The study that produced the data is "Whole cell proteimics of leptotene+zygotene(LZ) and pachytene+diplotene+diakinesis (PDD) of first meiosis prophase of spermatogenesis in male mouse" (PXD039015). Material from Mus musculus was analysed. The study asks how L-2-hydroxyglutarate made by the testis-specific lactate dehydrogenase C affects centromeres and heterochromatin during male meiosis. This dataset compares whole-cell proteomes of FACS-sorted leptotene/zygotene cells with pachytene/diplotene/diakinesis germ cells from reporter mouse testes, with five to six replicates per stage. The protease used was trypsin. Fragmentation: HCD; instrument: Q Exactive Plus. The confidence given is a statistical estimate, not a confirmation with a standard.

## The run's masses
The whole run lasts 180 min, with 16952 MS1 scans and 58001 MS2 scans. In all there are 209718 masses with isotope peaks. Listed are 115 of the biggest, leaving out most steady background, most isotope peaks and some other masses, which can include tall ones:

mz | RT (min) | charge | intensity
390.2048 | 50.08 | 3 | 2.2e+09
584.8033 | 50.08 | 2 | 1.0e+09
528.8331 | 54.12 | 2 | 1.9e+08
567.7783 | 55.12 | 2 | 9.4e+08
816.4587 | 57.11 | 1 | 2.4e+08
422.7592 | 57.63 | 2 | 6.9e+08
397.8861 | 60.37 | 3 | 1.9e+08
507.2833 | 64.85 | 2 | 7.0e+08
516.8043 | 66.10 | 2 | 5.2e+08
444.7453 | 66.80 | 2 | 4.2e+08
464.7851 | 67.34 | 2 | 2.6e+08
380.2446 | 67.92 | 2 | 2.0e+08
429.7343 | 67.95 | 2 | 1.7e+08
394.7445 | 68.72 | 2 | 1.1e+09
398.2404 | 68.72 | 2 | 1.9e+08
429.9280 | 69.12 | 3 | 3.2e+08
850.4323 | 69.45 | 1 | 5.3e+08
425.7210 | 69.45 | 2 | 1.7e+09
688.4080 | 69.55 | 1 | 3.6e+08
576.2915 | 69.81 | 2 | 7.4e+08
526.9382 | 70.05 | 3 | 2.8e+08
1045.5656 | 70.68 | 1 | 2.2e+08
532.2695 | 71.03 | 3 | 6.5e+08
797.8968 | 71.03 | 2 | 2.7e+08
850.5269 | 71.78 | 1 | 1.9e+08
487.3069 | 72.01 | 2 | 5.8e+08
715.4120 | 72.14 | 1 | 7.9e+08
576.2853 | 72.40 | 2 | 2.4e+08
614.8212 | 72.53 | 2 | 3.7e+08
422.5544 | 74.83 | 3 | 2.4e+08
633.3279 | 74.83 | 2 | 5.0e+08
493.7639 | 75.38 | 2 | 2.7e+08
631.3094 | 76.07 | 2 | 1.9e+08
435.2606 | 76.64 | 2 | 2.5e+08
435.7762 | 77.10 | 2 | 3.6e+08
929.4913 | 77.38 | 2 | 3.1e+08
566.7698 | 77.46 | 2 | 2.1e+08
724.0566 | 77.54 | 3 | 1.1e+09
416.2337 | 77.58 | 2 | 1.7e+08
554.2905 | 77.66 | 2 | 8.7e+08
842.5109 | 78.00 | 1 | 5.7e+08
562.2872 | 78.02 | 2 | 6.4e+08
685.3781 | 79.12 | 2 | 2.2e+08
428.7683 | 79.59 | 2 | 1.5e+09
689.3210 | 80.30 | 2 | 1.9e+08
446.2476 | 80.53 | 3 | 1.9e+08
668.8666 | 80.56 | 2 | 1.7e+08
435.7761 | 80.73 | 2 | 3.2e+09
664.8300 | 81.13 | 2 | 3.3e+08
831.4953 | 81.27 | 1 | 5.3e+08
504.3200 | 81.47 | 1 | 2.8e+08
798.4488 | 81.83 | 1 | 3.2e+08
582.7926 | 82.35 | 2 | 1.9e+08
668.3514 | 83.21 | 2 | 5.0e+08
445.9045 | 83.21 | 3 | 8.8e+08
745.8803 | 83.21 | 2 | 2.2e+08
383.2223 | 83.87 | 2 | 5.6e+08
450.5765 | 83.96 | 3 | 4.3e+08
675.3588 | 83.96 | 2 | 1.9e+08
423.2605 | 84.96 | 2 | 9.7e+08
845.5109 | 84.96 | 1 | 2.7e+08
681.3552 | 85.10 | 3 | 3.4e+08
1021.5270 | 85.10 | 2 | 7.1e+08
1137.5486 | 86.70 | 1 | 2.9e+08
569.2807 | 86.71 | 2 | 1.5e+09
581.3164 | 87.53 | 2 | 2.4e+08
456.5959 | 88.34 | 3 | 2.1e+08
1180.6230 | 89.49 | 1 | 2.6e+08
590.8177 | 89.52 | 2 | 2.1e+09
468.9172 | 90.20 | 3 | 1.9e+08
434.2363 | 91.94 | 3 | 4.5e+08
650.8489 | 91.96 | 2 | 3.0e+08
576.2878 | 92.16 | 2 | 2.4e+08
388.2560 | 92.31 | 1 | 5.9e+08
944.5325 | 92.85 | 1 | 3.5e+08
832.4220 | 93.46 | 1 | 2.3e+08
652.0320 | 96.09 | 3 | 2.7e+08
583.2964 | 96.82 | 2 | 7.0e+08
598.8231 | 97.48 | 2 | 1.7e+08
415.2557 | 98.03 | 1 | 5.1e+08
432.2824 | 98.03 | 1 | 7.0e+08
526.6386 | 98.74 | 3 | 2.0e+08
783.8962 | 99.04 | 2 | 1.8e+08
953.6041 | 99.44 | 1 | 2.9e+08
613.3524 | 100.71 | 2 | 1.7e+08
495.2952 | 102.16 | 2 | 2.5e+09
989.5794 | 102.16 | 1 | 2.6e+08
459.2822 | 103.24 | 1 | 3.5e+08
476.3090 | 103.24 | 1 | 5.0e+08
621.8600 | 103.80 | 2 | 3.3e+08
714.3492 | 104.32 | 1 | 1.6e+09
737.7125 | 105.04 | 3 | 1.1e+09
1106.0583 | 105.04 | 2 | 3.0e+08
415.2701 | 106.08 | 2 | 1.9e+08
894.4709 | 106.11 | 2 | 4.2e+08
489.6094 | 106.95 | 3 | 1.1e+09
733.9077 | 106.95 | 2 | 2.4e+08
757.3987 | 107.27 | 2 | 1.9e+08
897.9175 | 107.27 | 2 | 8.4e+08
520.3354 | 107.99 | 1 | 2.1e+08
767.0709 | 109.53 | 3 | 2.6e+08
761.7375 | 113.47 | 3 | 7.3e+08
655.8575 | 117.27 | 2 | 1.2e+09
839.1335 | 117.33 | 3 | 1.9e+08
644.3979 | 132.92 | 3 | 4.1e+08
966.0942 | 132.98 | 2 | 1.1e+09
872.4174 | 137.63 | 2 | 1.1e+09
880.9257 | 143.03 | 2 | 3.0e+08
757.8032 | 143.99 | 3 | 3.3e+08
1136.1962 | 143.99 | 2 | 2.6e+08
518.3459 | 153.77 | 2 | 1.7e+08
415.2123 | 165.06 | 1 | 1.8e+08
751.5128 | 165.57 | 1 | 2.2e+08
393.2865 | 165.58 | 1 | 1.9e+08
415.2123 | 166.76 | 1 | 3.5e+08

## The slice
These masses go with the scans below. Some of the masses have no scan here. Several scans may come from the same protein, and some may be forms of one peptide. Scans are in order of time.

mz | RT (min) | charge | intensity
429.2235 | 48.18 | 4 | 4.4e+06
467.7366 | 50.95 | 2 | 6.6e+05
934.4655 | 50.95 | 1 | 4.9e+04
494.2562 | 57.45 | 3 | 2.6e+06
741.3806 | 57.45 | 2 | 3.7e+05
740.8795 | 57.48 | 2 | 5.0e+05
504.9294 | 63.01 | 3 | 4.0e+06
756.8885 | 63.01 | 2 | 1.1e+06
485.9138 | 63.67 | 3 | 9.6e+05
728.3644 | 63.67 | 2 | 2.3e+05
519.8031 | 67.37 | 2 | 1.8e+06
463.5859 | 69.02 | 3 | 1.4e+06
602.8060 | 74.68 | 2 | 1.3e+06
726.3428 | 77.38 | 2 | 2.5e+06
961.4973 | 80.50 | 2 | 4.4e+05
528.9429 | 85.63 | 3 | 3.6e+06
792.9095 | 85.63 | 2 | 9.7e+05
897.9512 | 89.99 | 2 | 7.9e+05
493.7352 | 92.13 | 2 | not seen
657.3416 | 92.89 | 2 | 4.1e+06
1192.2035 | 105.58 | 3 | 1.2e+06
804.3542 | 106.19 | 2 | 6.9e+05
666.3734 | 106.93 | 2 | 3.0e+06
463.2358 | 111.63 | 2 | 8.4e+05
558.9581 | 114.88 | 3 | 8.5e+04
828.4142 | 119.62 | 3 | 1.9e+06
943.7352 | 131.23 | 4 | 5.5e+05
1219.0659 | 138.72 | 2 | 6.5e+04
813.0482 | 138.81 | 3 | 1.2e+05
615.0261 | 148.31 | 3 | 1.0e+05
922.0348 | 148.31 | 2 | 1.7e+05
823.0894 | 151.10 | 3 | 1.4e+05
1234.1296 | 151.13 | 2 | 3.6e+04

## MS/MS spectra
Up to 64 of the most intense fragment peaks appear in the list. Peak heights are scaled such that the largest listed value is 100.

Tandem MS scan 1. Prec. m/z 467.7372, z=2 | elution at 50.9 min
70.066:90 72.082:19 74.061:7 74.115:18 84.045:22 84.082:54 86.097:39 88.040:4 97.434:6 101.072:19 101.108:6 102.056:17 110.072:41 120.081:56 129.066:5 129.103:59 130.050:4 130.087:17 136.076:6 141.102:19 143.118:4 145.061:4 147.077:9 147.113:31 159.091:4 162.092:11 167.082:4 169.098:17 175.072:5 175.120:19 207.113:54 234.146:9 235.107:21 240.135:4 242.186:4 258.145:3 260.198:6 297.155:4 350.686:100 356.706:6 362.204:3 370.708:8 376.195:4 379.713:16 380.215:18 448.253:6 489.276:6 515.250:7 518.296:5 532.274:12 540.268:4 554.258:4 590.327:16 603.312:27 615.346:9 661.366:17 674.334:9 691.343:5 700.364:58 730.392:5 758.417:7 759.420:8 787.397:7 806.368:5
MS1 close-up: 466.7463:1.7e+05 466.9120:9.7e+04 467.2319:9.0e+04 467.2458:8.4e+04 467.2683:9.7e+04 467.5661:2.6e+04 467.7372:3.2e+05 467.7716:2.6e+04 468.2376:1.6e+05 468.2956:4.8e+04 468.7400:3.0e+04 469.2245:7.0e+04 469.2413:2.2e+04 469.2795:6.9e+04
Peak assignments: {"y1": 147.113, "y4": 532.274, "y5": 603.312, "y6": 700.364, "y6++": 350.686, "y7": 787.397, "b2": 235.107, "y1-H2O": 129.103, "y1-NH3": 130.087, "y2-H2O": 258.145, "y4-NH3": 515.250, "a2": 207.113, "PA-CO internal": 141.102, "PA internal": 169.098, "PAQ internal": 297.155, "PAQQE internal": 554.258, "immonium P": 70.066, "immonium E-H2O": 84.045, "immonium K-NH3": 84.082, "immonium Q": 101.072, "immonium K": 101.108, "immonium E": 102.056, "immonium F": 120.081}
Match: FSPAQQEK
Probability correct: 0.99
Protein: GTPase-activating protein and VPS9 domain-containing protein 1 (Gapvd1, Q6PAR5)

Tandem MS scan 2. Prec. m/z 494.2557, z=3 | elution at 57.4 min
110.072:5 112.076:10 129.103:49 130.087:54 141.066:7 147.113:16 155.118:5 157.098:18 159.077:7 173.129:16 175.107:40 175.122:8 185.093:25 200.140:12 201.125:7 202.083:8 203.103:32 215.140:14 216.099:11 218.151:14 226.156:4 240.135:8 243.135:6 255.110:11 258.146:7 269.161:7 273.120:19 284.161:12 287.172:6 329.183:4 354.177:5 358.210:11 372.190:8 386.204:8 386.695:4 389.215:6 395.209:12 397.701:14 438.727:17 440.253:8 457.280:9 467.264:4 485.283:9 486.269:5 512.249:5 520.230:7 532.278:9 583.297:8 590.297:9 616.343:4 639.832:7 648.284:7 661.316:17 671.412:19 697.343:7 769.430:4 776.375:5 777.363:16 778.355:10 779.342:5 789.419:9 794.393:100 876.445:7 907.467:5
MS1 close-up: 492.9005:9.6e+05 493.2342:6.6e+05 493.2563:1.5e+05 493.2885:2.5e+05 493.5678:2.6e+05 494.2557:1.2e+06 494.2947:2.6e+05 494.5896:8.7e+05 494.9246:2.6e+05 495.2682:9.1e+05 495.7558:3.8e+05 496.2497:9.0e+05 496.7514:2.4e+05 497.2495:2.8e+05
Peak assignments: {"y1": 147.113, "y3": 389.215, "y5": 583.297, "y6": 697.343, "y7": 794.393, "y7++": 397.701, "y8": 907.467, "y11++": 590.297, "y12++": 639.832, "b2": 203.103, "y1-H2O": 129.103, "y1-NH3": 130.087, "y2-NH3": 258.146, "y3-NH3": 372.190, "y7-NH3": 777.363, "b2-H2O": 185.093, "b3-H2O": 284.161, "a2": 175.107, "GT-H2O internal": 141.066, "VG internal": 157.098, "GT internal": 159.077, "TV-CO internal": 173.129, "TV internal": 201.125, "TN internal": 216.099, "GTN-H2O internal": 255.110, "GTN internal": 273.120, "TNI internal": 329.183, "GTNI internal": 386.204, "PNGHN internal": 520.230, "PNGHNQ internal": 648.284, "immonium H": 110.072}
Match: TTVGTNIPNGHNQK
Probability correct: 0.99
Protein: Activating transcription factor 7-interacting protein 2 (Atf7ip2, Q3UL97)

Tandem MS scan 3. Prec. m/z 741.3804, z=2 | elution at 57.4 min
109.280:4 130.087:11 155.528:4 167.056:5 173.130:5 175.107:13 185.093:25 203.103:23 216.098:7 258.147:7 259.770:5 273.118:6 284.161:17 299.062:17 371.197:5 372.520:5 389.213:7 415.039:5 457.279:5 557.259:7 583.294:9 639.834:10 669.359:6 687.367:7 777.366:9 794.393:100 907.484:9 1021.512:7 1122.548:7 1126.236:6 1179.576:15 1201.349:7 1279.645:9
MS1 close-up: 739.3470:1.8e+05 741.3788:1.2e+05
Peak assignments: {"y3": 389.213, "y5": 583.294, "y7": 794.393, "y8": 907.484, "y9": 1021.512, "y10": 1122.548, "y11": 1179.576, "y12++": 639.834, "b2": 203.103, "b7": 687.367, "y1-NH3": 130.087, "y2-NH3": 258.147, "y7-NH3": 777.366, "b2-H2O": 185.093, "b3-H2O": 284.161, "b6-NH3": 557.259, "b7-H2O": 669.359, "a2": 175.107, "TN internal": 216.098, "GTN internal": 273.118}
Match: TTVGTNIPNGHNQK selected as M+1
Probability correct: 0.99
Protein: Activating transcription factor 7-interacting protein 2 (Atf7ip2, Q3UL97)

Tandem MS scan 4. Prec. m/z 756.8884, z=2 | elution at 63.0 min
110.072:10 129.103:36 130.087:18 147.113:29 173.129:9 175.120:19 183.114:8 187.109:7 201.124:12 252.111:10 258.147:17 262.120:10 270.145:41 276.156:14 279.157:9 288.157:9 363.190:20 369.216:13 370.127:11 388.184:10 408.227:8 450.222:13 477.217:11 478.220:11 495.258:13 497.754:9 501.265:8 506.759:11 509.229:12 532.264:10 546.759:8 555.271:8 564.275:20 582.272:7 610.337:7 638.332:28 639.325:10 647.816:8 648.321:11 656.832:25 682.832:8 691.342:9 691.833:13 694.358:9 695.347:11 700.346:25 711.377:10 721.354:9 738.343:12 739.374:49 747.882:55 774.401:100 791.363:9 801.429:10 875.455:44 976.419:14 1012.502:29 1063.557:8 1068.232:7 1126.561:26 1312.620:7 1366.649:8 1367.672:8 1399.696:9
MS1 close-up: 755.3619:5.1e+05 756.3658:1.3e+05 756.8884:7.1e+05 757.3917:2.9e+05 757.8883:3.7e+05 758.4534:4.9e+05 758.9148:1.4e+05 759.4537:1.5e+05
Peak assignments: {"y1": 147.113, "y2": 276.156, "y3": 363.190, "y4": 450.222, "y7": 774.401, "y8": 875.455, "y9": 1012.502, "y9++": 506.759, "y10": 1126.561, "y12++": 656.832, "y13": 1399.696, "y13++": 700.346, "b2": 201.124, "b3": 288.157, "b5": 501.265, "b6": 638.332, "b7": 739.374, "b10": 1063.557, "b13": 1366.649, "y1-H2O": 129.103, "y1-NH3": 130.087, "y2-H2O": 258.147, "y9-H2O++": 497.754, "y10-NH3++": 555.271, "y12-H2O++": 647.816, "y12-NH3++": 648.321, "y13-H2O++": 691.342, "y13-NH3++": 691.833, "b2-H2O": 183.114, "b3-H2O": 270.145, "b4-H2O": 369.216, "a2": 173.129, "a6": 610.337, "a7": 711.377, "precursor-H2O++": 747.882, "SV internal": 187.109, "NH internal": 252.111, "SSVN internal": 388.184, "immonium H": 110.072}
Match: ISSVNHTPLNSSEK
Probability correct: 0.99
Protein: Activating transcription factor 7-interacting protein 2 (Atf7ip2, Q3UL97)

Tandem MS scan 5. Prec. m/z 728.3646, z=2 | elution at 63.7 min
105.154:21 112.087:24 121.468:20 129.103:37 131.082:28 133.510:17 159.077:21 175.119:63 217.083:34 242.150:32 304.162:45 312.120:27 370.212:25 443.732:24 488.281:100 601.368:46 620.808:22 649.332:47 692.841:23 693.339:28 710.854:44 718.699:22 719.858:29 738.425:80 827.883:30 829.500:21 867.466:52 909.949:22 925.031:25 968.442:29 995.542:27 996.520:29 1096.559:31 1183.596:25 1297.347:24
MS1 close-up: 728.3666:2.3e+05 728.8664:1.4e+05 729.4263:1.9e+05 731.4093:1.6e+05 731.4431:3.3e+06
Peak assignments: {"y1": 175.119, "y2": 304.162, "y4": 488.281, "y5": 601.368, "y6": 738.425, "y7": 867.466, "y8": 995.542, "y9": 1096.559, "y10": 1183.596, "y11++": 620.808, "y12++": 649.332, "y13++": 692.841, "b2": 159.077, "b10": 968.442, "a2": 131.082, "precursor-NH3++": 719.858, "immonium R-NH3": 112.087, "y13++ 13C": 693.339}
Match: ASGGSTQEHIAIER
Probability correct: 0.99
Protein: A kinase anchor protein 11 (Akap11, E9Q777)

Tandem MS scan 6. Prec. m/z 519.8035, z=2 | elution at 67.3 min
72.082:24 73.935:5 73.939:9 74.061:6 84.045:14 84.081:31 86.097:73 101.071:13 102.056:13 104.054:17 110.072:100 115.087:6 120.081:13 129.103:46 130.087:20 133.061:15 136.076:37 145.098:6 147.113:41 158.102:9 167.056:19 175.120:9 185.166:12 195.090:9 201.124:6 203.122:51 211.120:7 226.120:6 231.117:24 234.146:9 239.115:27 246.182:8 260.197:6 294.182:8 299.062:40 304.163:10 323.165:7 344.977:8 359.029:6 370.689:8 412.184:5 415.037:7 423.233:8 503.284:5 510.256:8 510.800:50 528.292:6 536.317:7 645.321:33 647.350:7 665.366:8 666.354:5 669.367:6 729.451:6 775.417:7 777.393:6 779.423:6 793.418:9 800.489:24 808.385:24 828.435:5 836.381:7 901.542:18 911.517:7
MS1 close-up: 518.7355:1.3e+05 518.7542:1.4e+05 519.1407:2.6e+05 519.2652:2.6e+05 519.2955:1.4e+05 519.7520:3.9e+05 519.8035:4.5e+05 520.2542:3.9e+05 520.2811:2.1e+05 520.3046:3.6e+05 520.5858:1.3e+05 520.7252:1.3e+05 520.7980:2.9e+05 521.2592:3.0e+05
Peak assignments: {"y1": 147.113, "y2": 246.182, "y4": 503.284, "y6": 729.451, "y7": 800.489, "y8": 901.542, "b2": 239.115, "b4": 423.233, "b5": 536.317, "b6": 665.366, "b7": 793.418, "y1-H2O": 129.103, "y1-NH3": 130.087, "b6-H2O": 647.350, "b7-H2O": 775.417, "a2": 211.120, "precursor-H2O++": 510.800, "immonium V": 72.082, "immonium T": 74.061, "immonium E-H2O": 84.045, "immonium K-NH3": 84.081, "immonium L/I": 86.097, "immonium Q": 101.071, "immonium E": 102.056, "immonium H": 110.072}
Match: HTALLEQVK
Probability correct: 0.99
Protein: Activating transcription factor 7-interacting protein 2 (Atf7ip2, Q3UL97)

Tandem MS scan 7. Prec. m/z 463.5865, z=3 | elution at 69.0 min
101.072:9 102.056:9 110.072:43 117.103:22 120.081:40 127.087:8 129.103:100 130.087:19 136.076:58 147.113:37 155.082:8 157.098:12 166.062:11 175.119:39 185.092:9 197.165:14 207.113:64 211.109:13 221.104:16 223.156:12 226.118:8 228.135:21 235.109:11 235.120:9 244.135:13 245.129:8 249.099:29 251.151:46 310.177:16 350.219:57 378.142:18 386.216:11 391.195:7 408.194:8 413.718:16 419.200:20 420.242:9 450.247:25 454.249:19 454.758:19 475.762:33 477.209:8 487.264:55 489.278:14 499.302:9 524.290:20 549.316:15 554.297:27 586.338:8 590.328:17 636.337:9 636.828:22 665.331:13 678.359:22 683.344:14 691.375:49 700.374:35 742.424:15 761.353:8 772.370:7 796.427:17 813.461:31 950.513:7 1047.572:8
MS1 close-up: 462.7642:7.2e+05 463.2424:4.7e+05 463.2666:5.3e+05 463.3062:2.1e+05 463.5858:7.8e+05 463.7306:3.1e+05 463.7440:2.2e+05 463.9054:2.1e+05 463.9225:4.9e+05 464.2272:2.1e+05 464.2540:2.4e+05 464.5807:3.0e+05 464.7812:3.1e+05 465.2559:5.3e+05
Peak assignments: {"y1": 175.119, "y4": 487.264, "y4++": 244.135, "y6": 700.374, "y7": 813.461, "y8": 950.513, "y8++": 475.762, "y9": 1047.572, "y9++": 524.290, "b2": 228.135, "y6-NH3": 683.344, "y7-NH3": 796.427, "y11-H2O++": 636.337, "y11-NH3++": 636.828, "b2-NH3": 211.109, "immonium Q": 101.072, "immonium H": 110.072}
Match: VQNPHLNVPSQR
Probability correct: 0.99
Protein: A kinase anchor protein 11 (Akap11, E9Q777)

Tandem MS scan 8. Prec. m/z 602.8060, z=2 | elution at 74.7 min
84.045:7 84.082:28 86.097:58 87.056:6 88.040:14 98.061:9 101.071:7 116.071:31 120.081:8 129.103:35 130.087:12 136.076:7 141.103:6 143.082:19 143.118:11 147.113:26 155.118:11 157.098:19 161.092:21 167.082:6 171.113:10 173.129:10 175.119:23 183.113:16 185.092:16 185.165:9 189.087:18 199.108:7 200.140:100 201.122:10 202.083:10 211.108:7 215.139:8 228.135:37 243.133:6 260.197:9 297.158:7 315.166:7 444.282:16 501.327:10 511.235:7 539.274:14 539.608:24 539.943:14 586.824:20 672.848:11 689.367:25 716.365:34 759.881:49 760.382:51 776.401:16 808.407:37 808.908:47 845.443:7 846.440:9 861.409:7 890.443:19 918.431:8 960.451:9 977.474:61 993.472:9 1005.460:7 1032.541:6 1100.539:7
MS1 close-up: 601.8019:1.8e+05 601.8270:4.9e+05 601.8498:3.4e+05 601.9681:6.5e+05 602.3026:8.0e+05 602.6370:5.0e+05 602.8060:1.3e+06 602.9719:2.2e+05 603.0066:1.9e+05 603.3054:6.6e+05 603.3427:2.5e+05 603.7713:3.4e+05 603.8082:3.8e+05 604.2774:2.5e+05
Peak assignments: {"y1": 147.113, "y2": 260.197, "y6": 689.367, "y7": 776.401, "y8": 890.443, "y9": 977.474, "b2": 228.135, "b3": 315.166, "y1-H2O": 129.103, "y1-NH3": 130.087, "y9-NH3": 960.451, "b2-NH3": 211.108, "b3-H2O": 297.158, "a1": 87.056, "a2": 200.140, "immonium K-NH3": 84.082, "immonium L/I": 86.097}
Match: NLSNSPNSMIK
Probability correct: 0.99
Protein: Activating transcription factor 7-interacting protein 2 (Atf7ip2, Q3UL97)

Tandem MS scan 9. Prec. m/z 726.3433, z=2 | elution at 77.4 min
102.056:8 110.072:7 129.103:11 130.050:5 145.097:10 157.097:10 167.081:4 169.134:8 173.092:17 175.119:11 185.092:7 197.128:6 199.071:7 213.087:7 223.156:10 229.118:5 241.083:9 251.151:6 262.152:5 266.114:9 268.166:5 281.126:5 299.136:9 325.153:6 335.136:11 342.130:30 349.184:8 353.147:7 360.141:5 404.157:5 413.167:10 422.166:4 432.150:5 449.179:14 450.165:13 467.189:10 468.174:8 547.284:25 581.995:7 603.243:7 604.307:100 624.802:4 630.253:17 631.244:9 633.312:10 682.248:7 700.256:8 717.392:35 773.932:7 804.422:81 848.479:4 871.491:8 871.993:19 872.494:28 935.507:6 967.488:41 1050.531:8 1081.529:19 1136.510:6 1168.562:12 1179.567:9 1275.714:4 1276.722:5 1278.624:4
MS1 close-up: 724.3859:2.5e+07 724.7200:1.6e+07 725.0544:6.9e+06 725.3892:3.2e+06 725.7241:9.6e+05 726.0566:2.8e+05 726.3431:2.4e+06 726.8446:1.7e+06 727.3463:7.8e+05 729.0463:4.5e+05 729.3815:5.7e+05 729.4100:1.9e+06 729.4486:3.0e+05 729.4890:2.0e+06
Peak assignments: {"y1": 175.119, "y2": 262.152, "y3": 349.184, "y5": 547.284, "y6": 604.307, "y7": 717.392, "y8": 804.422, "y9": 967.488, "y10": 1081.529, "y11": 1168.562, "y12++": 633.312, "y12-NH3++": 624.802, "b3-H2O": 266.114, "b4-H2O": 353.147, "b5-H2O": 467.189, "b5-NH3": 468.174, "b6-H2O": 630.253, "a1": 102.056, "PS-CO internal": 157.097, "PS-H2O internal": 167.081, "PS internal": 185.092, "IGP internal": 268.166, "PSN-H2O internal": 281.126, "PSN internal": 299.136}
Match: EGPSNYSIGPTSSR
Probability correct: 0.99
Protein: a variant or close relative of Activating transcription factor 7-interacting protein 2 (Atf7ip2, Q3UL97)

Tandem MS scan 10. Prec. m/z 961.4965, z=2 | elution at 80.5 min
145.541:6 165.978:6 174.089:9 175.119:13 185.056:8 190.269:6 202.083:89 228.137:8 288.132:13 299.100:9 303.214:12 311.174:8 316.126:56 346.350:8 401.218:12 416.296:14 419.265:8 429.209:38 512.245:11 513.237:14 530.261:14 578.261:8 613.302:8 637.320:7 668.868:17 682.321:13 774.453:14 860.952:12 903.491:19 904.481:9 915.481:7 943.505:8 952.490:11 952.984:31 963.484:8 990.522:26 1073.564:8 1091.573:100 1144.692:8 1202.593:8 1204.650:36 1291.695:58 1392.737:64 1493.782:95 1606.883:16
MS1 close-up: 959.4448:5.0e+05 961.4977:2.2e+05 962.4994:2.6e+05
Peak assignments: {"y2": 303.214, "y3": 416.296, "y6": 774.453, "y7": 903.491, "y8": 990.522, "y9": 1091.573, "y10": 1204.650, "y11": 1291.695, "y12": 1392.737, "y13": 1493.782, "y14": 1606.883, "y15++": 860.952, "y16++": 904.481, "b2": 202.083, "b3": 316.126, "b4": 429.209, "b5": 530.261, "y9-H2O": 1073.564, "b2-NH3": 185.056, "b3-NH3": 299.100, "b5-H2O": 512.245, "b5-NH3": 513.237, "b6-H2O": 613.302, "a2": 174.089, "a3": 288.132, "a4": 401.218, "precursor-H2O++": 952.490, "precursor-NH3++": 952.984, "NL internal": 228.137}
Match: NSNLTTSITSEQTEIRK
Probability correct: 0.99
Protein: Activating transcription factor 7-interacting protein 2 (Atf7ip2, Q3UL97)

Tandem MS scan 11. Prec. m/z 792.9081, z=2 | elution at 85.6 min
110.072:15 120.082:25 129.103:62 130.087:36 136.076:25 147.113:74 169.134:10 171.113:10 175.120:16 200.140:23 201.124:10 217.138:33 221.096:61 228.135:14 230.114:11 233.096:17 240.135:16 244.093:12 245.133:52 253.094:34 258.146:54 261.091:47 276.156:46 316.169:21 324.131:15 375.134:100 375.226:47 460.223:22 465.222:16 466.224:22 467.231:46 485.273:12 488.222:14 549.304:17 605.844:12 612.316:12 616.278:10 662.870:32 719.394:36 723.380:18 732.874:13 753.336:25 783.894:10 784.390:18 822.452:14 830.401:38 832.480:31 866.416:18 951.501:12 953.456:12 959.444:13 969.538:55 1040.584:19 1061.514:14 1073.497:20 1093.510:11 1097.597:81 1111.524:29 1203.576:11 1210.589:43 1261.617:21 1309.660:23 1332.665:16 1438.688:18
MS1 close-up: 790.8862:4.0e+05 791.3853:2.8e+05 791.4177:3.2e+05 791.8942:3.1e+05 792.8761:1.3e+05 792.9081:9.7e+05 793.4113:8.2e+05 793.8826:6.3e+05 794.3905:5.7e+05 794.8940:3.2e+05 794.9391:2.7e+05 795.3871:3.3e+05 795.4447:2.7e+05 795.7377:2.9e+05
Peak assignments: {"y1": 147.113, "y2": 276.156, "y3": 375.226, "y7": 719.394, "y8": 832.480, "y9": 969.538, "y9++": 485.273, "y10": 1040.584, "y11": 1097.597, "y11++": 549.304, "y12++": 605.844, "y13++": 662.870, "b2": 261.091, "b3": 375.134, "b4": 488.222, "b6": 616.278, "b7": 753.336, "b8": 866.416, "b9": 953.456, "b11": 1111.524, "b12": 1210.589, "b13": 1309.660, "y1-H2O": 129.103, "y1-NH3": 130.087, "y2-H2O": 258.146, "b11-H2O": 1093.510, "a2": 233.096, "a4": 460.223, "precursor-NH3++": 784.390, "IG internal": 171.113, "NI-CO internal": 200.140, "LS internal": 201.124, "NI internal": 228.135, "EN internal": 244.093, "immonium H": 110.072}
Match: MENIGAHLSSAVVEK
Probability correct: 0.99
Protein: Gene model 773, (NCBI) (Gm773, Q3TML4)

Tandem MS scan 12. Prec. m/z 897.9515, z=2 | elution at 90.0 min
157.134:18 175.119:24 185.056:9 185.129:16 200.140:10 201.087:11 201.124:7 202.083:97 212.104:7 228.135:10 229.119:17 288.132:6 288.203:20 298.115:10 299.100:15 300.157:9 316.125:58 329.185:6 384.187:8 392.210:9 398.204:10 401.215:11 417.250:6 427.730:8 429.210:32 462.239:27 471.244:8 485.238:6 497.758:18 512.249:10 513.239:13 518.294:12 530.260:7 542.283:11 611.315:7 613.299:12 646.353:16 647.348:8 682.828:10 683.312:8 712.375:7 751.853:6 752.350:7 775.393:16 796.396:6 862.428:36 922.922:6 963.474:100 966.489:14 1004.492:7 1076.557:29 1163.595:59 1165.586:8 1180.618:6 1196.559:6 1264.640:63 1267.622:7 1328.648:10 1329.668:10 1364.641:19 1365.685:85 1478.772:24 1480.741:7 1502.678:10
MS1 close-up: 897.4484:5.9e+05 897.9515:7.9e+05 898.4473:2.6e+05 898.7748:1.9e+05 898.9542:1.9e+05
Peak assignments: {"y1": 175.119, "y2": 288.203, "y3": 417.250, "y4": 518.294, "y5": 646.353, "y6": 775.393, "y7": 862.428, "y8": 963.474, "y9": 1076.557, "y10": 1163.595, "y11": 1264.640, "y12": 1365.685, "y13": 1478.772, "b2": 202.083, "b3": 316.125, "b4": 429.210, "b5": 530.260, "b2-NH3": 185.056, "b3-H2O": 298.115, "b3-NH3": 299.100, "b5-H2O": 512.249, "b6-H2O": 613.299, "a3": 288.132, "a4": 401.215, "NL-CO internal": 200.140, "SI internal": 201.124, "NL internal": 228.135, "NLT internal": 329.185}
Match: NSNLTTSITSEQTEIR selected as M+1
Probability correct: 0.99
Protein: Activating transcription factor 7-interacting protein 2 (Atf7ip2, Q3UL97)

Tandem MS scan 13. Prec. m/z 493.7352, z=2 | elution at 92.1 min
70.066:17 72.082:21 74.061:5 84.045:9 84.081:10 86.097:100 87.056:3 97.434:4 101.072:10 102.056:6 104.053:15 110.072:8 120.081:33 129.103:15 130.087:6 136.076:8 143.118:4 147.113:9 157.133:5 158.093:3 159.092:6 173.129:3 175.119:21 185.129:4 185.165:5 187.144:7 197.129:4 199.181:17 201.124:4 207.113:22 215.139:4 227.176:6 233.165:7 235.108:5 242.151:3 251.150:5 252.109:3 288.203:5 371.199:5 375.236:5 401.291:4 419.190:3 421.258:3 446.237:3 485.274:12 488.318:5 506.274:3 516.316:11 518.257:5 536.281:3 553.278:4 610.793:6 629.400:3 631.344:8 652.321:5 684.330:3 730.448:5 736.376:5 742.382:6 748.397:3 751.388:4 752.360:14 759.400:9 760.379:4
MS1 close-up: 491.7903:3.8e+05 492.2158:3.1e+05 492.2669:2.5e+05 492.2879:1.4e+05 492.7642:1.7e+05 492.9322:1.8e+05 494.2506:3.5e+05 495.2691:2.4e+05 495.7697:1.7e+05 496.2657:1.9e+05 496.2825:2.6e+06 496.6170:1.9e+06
Peak assignments: {"y1": 175.119, "y3": 421.258, "y4": 536.281, "y6": 752.360, "b2": 235.108, "y1-NH3": 158.093, "a2": 207.113, "immonium V": 72.082, "immonium E-H2O": 84.045, "immonium E": 102.056, "immonium F": 120.081}
Match: SFSEDVFR
Probability correct: 0.99
Protein: A kinase anchor protein 11 (Akap11, E9Q777)
Further peaks fit a co-eluting peptide: LLQLVEDR (2+, m/z 493.29): b2 227.176, y3 419.190, y4 518.257, y5 631.344, y6 759.400

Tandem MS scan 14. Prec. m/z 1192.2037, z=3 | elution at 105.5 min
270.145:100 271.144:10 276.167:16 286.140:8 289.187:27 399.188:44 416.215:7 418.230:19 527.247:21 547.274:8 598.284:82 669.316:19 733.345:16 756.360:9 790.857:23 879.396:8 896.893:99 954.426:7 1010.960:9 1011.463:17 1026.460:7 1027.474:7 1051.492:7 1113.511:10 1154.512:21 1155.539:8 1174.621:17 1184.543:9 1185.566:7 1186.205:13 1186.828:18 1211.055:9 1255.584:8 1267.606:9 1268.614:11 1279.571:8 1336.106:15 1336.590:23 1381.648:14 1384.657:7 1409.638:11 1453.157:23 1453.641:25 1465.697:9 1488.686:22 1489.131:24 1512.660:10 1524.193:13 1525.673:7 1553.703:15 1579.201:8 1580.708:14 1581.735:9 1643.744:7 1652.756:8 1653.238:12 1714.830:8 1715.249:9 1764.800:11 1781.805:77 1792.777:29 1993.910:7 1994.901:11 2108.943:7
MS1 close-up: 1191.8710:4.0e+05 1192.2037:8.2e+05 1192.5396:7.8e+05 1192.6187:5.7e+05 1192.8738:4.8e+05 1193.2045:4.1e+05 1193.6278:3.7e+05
Peak assignments: no assignments
Match: unknown

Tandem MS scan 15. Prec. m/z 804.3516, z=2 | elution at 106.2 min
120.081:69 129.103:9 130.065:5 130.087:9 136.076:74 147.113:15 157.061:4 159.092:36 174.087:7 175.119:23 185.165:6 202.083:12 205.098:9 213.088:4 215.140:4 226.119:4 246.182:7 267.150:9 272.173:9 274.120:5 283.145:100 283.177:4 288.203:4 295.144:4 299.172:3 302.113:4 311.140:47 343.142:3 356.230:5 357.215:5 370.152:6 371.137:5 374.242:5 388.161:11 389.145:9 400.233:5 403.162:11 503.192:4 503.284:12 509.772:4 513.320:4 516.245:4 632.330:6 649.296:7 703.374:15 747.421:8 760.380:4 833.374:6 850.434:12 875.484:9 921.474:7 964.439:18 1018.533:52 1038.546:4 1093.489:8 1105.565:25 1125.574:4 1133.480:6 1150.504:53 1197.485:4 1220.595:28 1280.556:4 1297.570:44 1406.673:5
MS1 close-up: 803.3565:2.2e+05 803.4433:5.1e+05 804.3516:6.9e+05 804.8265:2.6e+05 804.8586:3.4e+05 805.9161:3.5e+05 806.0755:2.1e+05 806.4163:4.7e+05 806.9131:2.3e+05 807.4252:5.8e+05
Peak assignments: {"y1": 147.113, "y2": 246.182, "y3": 374.242, "y4": 503.284, "y5": 632.330, "y7": 964.439, "y8": 1093.489, "y9": 1150.504, "y10": 1297.570, "y10++": 649.296, "b2": 311.140, "y1-H2O": 129.103, "y1-NH3": 130.087, "y3-H2O": 356.230, "y3-NH3": 357.215, "y6-NH3": 833.374, "y9-NH3": 1133.480, "y10-NH3": 1280.556, "a2": 283.145, "FG internal": 205.098, "FF-CO internal": 267.150, "FF internal": 295.144, "immonium F": 120.081, "immonium Y": 136.076, "immonium W": 159.092}
Match: YFFGENW[Dioxidation]EEQVK
Probability correct: 0.90
Protein: Heme oxygenase 2 (Hmox2, O70252)

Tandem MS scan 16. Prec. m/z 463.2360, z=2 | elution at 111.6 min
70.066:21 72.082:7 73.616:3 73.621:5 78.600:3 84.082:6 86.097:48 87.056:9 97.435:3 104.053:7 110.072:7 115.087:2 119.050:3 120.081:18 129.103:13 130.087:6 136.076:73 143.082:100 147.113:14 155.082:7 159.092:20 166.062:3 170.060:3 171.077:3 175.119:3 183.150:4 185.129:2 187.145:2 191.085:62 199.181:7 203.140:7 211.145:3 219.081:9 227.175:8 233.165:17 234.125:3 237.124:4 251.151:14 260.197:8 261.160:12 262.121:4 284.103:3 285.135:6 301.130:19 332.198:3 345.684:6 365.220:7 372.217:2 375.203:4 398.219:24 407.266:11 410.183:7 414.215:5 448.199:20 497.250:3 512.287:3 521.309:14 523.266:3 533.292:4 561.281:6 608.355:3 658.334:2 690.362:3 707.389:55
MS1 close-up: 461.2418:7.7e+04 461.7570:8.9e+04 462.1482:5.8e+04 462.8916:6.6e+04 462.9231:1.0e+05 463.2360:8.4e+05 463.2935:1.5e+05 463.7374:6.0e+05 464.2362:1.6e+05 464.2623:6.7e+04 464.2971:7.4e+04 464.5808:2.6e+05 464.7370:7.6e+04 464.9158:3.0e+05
Peak assignments: {"y1": 147.113, "y2": 260.197, "y3": 407.266, "y4": 521.309, "y4++": 261.160, "y5": 707.389, "b2": 219.081, "y1-H2O": 129.103, "y1-NH3": 130.087, "y5-NH3": 690.362, "y5-NH3++": 345.684, "a2": 191.085, "NFL internal": 375.203, "WNF internal": 448.199, "WNFL internal": 561.281, "immonium K-NH3": 84.082, "immonium L/I": 86.097, "immonium N": 87.056, "immonium M": 104.053, "immonium F": 120.081, "immonium W": 159.092}
Match: SMWNFLK
Probability correct: 0.99
Protein: Peroxisomal biogenesis factor 3 (Pex3, Q9QXY9)

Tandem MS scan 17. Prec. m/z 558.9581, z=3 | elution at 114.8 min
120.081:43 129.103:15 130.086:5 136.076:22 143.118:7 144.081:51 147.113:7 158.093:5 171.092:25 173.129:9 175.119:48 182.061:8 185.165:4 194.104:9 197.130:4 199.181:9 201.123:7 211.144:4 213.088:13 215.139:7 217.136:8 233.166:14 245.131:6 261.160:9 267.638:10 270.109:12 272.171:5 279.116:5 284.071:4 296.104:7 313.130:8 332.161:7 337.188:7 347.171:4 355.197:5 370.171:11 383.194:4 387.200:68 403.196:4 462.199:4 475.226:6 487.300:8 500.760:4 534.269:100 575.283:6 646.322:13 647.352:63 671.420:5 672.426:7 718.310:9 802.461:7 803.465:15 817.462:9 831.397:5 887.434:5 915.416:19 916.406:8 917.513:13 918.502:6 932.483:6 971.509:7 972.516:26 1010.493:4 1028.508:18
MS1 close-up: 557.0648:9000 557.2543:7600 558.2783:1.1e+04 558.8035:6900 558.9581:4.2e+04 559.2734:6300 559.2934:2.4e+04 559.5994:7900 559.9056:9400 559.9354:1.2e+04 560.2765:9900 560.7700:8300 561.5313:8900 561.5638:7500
Peak assignments: {"y1": 175.119, "y3": 387.200, "y3++": 194.104, "y4": 534.269, "y4++": 267.638, "y5": 647.352, "y7": 817.462, "y8": 932.483, "b3": 462.199, "b4": 575.283, "b5": 646.322, "b8": 915.416, "b9": 1028.508, "y1-NH3": 158.093, "y3-NH3": 370.171, "b9-H2O": 1010.493, "a8": 887.434, "PD internal": 213.088, "FP-CO internal": 217.136, "IF-CO internal": 233.166, "FP internal": 245.131, "IF internal": 261.160, "PDG internal": 270.109, "W[Dioxidation]L internal": 332.161, "KW[Dioxidation] internal": 347.171, "PDGL internal": 383.194, "W[Dioxidation]LA internal": 403.196, "immonium F": 120.081}
Match: DKW[Dioxidation]LAPDGLIFPDR
Probability correct: 0.85
Protein: Protein arginine N-methyltransferase 1 (Prmt1, Q9JIF0)

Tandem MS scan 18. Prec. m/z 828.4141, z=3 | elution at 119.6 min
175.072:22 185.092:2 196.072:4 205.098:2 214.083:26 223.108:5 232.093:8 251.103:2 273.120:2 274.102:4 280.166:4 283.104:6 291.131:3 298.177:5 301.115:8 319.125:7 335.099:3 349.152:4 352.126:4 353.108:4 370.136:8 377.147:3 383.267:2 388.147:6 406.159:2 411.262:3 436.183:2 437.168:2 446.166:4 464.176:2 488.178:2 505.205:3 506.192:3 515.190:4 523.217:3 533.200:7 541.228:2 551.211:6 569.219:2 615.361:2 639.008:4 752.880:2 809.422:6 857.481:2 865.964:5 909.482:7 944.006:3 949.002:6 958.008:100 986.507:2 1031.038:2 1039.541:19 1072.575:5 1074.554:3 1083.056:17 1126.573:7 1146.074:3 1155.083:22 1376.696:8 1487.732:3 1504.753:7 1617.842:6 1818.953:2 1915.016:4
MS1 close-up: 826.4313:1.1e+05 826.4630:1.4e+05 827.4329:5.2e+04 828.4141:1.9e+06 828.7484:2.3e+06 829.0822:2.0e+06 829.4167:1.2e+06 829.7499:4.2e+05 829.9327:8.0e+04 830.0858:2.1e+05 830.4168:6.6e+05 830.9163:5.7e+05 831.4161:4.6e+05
Peak assignments: no assignments
Match: no confident match

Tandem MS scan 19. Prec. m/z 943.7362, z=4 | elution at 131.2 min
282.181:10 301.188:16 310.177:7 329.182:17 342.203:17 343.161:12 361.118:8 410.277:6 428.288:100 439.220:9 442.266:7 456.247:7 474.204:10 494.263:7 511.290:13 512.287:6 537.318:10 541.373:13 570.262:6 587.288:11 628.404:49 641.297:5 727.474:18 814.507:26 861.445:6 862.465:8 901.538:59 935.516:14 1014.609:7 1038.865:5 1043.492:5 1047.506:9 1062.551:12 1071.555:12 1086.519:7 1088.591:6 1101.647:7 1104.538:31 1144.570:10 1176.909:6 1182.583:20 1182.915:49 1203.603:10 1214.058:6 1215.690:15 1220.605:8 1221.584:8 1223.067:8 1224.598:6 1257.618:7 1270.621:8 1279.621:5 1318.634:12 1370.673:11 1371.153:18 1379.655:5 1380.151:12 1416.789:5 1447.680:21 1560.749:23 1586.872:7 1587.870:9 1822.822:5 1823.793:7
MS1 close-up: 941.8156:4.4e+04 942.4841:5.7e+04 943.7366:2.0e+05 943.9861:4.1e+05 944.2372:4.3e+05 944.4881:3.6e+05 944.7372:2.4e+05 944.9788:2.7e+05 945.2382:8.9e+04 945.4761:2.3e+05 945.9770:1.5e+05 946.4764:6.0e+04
Peak assignments: {"y4": 428.288, "y5": 541.373, "y6": 628.404, "y7": 727.474, "y8": 814.507, "y9": 901.538, "y10": 1014.609, "y11": 1101.647, "y12": 1215.690, "y16": 1586.872, "y17++": 862.465, "y28+++": 1038.865, "y29+++": 1062.551, "y32+++": 1182.583, "b3": 342.203, "b4": 456.247, "b5": 587.288, "b24++": 1379.655, "y4-H2O": 410.277, "y9-H2O++": 442.266, "b4-NH3": 439.220, "b5-NH3": 570.262, "b6-NH3": 641.297, "b21-NH3++": 1214.058, "b24-NH3++": 1371.153, "PLA internal": 282.181, "LDN internal": 343.161, "DNM internal": 361.118, "LDNM internal": 474.204, "y32+++ 13C": 1182.915, "b24++ 13C": 1380.151, "y16 13C": 1587.870}
Match: LLDNMAEFFRPTEQDLQHGNSINSLSSVSLPLAK
Probability correct: 0.90
Protein: Peroxisomal biogenesis factor 3 (Pex3, Q9QXY9)

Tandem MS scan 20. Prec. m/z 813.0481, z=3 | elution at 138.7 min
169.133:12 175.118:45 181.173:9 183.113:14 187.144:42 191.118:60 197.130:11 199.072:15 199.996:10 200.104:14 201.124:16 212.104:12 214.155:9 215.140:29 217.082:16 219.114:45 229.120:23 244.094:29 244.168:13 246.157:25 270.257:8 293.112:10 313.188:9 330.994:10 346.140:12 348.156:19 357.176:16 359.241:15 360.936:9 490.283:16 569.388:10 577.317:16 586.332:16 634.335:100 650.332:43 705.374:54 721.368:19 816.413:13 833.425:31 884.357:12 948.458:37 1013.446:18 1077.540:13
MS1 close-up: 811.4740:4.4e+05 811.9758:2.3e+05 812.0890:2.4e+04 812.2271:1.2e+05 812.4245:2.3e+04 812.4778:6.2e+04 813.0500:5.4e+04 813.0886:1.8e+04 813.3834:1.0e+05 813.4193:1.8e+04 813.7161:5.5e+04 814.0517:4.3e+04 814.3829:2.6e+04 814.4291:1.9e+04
Peak assignments: {"y1": 175.118, "y2": 246.157, "y3": 359.241, "y4": 490.283, "y5": 577.317, "y6": 634.335, "y7": 705.374, "y8": 833.425, "y9": 948.458, "b2": 219.114, "b3": 348.156, "b8": 1013.446, "y8-NH3": 816.413, "a2": 191.118, "SE-H2O internal": 199.072, "QA internal": 200.104, "LD-CO internal": 201.124, "SE internal": 217.082, "LD internal": 229.120, "DQ internal": 244.094, "EY internal": 293.112, "LDQ internal": 357.176}
Match: AFEYNM[Oxidation]QIFSELDQAGSMLAR
Probability correct: 0.99
Protein: Heme oxygenase 2 (Hmox2, O70252)

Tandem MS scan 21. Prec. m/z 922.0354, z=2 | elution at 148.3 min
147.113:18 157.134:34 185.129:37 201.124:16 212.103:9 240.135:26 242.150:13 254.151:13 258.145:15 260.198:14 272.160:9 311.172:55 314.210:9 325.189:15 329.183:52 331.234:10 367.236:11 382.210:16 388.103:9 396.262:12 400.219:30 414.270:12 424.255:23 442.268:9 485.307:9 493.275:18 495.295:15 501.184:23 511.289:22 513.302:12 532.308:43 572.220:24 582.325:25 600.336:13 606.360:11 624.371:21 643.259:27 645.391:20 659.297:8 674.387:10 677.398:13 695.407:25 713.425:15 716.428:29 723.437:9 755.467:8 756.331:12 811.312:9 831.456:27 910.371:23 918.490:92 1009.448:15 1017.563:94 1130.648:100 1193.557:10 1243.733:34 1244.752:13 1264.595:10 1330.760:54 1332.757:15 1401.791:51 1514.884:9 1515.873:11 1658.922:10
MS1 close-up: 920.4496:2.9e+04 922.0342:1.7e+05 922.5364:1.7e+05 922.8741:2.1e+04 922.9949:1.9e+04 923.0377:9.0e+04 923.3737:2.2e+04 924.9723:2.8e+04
Peak assignments: {"y1": 147.113, "y2": 260.198, "y3": 331.234, "y5": 532.308, "y6": 645.391, "y7": 716.428, "y8": 831.456, "y9": 918.490, "y10": 1017.563, "y11": 1130.648, "y12": 1243.733, "y13": 1330.760, "y14": 1401.791, "y15": 1514.884, "y17": 1658.922, "b2": 185.129, "b3": 242.150, "b4": 329.183, "b5": 442.268, "b6": 513.302, "b7": 600.336, "b8": 713.425, "y3-NH3": 314.210, "b4-H2O": 311.172, "b5-H2O": 424.255, "b6-H2O": 495.295, "b7-H2O": 582.325, "b8-H2O": 695.407, "a2": 157.134, "a5": 414.270, "a6": 485.307, "SL internal": 201.124, "IGS-H2O internal": 240.135, "SLA-H2O internal": 254.151, "IGS internal": 258.145, "SLA internal": 272.160}
Match: AIGSLASLLVSDALSNALK
Probability correct: 0.99
Protein: A kinase anchor protein 11 (Akap11, E9Q777)

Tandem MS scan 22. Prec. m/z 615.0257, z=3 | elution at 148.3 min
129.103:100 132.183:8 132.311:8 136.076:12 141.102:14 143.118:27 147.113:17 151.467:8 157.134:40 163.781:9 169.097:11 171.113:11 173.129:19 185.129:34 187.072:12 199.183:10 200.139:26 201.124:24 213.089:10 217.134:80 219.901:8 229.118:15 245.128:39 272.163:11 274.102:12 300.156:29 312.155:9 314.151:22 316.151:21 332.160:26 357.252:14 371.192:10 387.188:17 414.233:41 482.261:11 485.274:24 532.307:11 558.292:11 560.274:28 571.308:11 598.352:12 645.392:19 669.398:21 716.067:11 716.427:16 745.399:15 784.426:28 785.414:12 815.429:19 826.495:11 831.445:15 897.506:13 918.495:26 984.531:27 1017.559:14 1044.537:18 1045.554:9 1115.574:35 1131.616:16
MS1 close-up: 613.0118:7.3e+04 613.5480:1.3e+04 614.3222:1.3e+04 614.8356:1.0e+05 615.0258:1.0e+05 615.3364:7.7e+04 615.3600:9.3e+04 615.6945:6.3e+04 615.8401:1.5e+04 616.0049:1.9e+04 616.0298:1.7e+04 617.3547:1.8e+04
The same neutral mass as scan 21, in a different charge state and at about the same time. Recurring here: that scan's b2, y1, y5, y6, y7, y8, y9 and y10.
Peak assignments: {"y1": 147.113, "y5": 532.307, "y6": 645.392, "y7": 716.427, "y8": 831.445, "y9": 918.495, "y10": 1017.559, "b2": 185.129, "b9": 826.495, "y1-H2O": 129.103, "a2": 157.134}
Match: AIGSLASLLVSDALSNALK
Probability correct: 0.90
Protein: A kinase anchor protein 11 (Akap11, E9Q777)

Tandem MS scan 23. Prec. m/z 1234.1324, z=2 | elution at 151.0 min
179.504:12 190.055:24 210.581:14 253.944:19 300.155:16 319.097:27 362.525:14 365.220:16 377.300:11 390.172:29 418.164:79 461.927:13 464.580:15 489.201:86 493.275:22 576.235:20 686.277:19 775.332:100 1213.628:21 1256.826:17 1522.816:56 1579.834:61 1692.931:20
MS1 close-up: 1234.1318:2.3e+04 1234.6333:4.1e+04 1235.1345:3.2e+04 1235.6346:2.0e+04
Peak assignments: {"y3": 365.220, "y4": 493.275, "y10": 1213.628, "y13": 1522.816, "y14": 1579.834, "y15": 1692.931, "b1": 190.055, "b2": 319.097, "b3": 418.164, "b4": 489.201, "b5": 576.235, "b7": 775.332, "b6-H2O": 686.277, "a3": 390.172, "EVA internal": 300.155}
Match: [Acetyl]-M[Oxidation]EVASQALGPLVTELYDVQAFK
Probability correct: 0.99
Protein: Uridine 5'-monophosphate synthase (Umps, P13439)

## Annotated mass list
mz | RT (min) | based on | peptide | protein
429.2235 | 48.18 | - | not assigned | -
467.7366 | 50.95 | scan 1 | FSPAQQEK | Gapvd1
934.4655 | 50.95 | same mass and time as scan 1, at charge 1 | FSPAQQEK | Gapvd1
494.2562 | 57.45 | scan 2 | TTVGTNIPNGHNQK | Atf7ip2
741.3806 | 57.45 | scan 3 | TTVGTNIPNGHNQK selected as M+1 | Atf7ip2
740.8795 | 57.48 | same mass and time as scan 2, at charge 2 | TTVGTNIPNGHNQK | Atf7ip2
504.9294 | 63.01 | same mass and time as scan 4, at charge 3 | ISSVNHTPLNSSEK | Atf7ip2
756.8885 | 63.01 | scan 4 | ISSVNHTPLNSSEK | Atf7ip2
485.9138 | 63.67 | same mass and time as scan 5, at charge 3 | ASGGSTQEHIAIER | Akap11
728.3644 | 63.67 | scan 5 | ASGGSTQEHIAIER | Akap11
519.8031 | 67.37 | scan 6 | HTALLEQVK | Atf7ip2
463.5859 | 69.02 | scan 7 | VQNPHLNVPSQR | Akap11
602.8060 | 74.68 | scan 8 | NLSNSPNSMIK | Atf7ip2
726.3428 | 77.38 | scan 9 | EGPSNYSIGPTSSR | a variant or close relative of Atf7ip2
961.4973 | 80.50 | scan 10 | NSNLTTSITSEQTEIRK | Atf7ip2
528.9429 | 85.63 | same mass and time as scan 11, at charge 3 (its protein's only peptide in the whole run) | MENIGAHLSSAVVEK | Gm773 (rests on one peptide)
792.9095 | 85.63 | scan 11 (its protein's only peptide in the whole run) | MENIGAHLSSAVVEK | Gm773 (rests on one peptide)
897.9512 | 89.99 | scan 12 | NSNLTTSITSEQTEIR selected as M+1 | Atf7ip2
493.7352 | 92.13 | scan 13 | SFSEDVFR | Akap11
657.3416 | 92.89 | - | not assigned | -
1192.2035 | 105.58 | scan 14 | not assigned | -
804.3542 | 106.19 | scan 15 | YFFGENW[Dioxidation]EEQVK | Hmox2
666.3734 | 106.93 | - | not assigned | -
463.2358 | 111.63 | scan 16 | SMWNFLK | Pex3
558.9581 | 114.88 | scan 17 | DKW[Dioxidation]LAPDGLIFPDR | Prmt1
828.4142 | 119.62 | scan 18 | not assigned | -
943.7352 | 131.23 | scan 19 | LLDNMAEFFRPTEQDLQHGNSINSLSSVSLPLAK | Pex3
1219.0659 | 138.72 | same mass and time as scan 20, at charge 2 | AFEYNM[Oxidation]QIFSELDQAGSMLAR | Hmox2
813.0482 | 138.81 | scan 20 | AFEYNM[Oxidation]QIFSELDQAGSMLAR | Hmox2
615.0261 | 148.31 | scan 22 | AIGSLASLLVSDALSNALK | Akap11
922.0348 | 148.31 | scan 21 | AIGSLASLLVSDALSNALK | Akap11
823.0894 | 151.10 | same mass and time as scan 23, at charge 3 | [Acetyl]-M[Oxidation]EVASQALGPLVTELYDVQAFK | Umps
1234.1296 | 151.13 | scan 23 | [Acetyl]-M[Oxidation]EVASQALGPLVTELYDVQAFK | Umps

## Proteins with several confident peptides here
- Scans 2, 3, 4, 6, 8, 9, 10 and 12: 7 peptides of Activating transcription factor 7-interacting protein 2 (Atf7ip2, Q3UL97) or of its close relatives.
- Scans 5, 7, 13, 21 and 22: 4 peptides of A kinase anchor protein 11 (Akap11, E9Q777). These scans cover residues 21-28, 606-624, 805-818 and 1220-1231 of its 1894 residues.
- Scans 15 and 20: 2 peptides of Heme oxygenase 2 (Hmox2, O70252). These scans cover residues 114-125 and 225-245 of its 315 residues.
- Scans 16 and 19: 2 peptides of Peroxisomal biogenesis factor 3 (Pex3, Q9QXY9). These scans cover residues 4-10 and 290-323 of its 372 residues.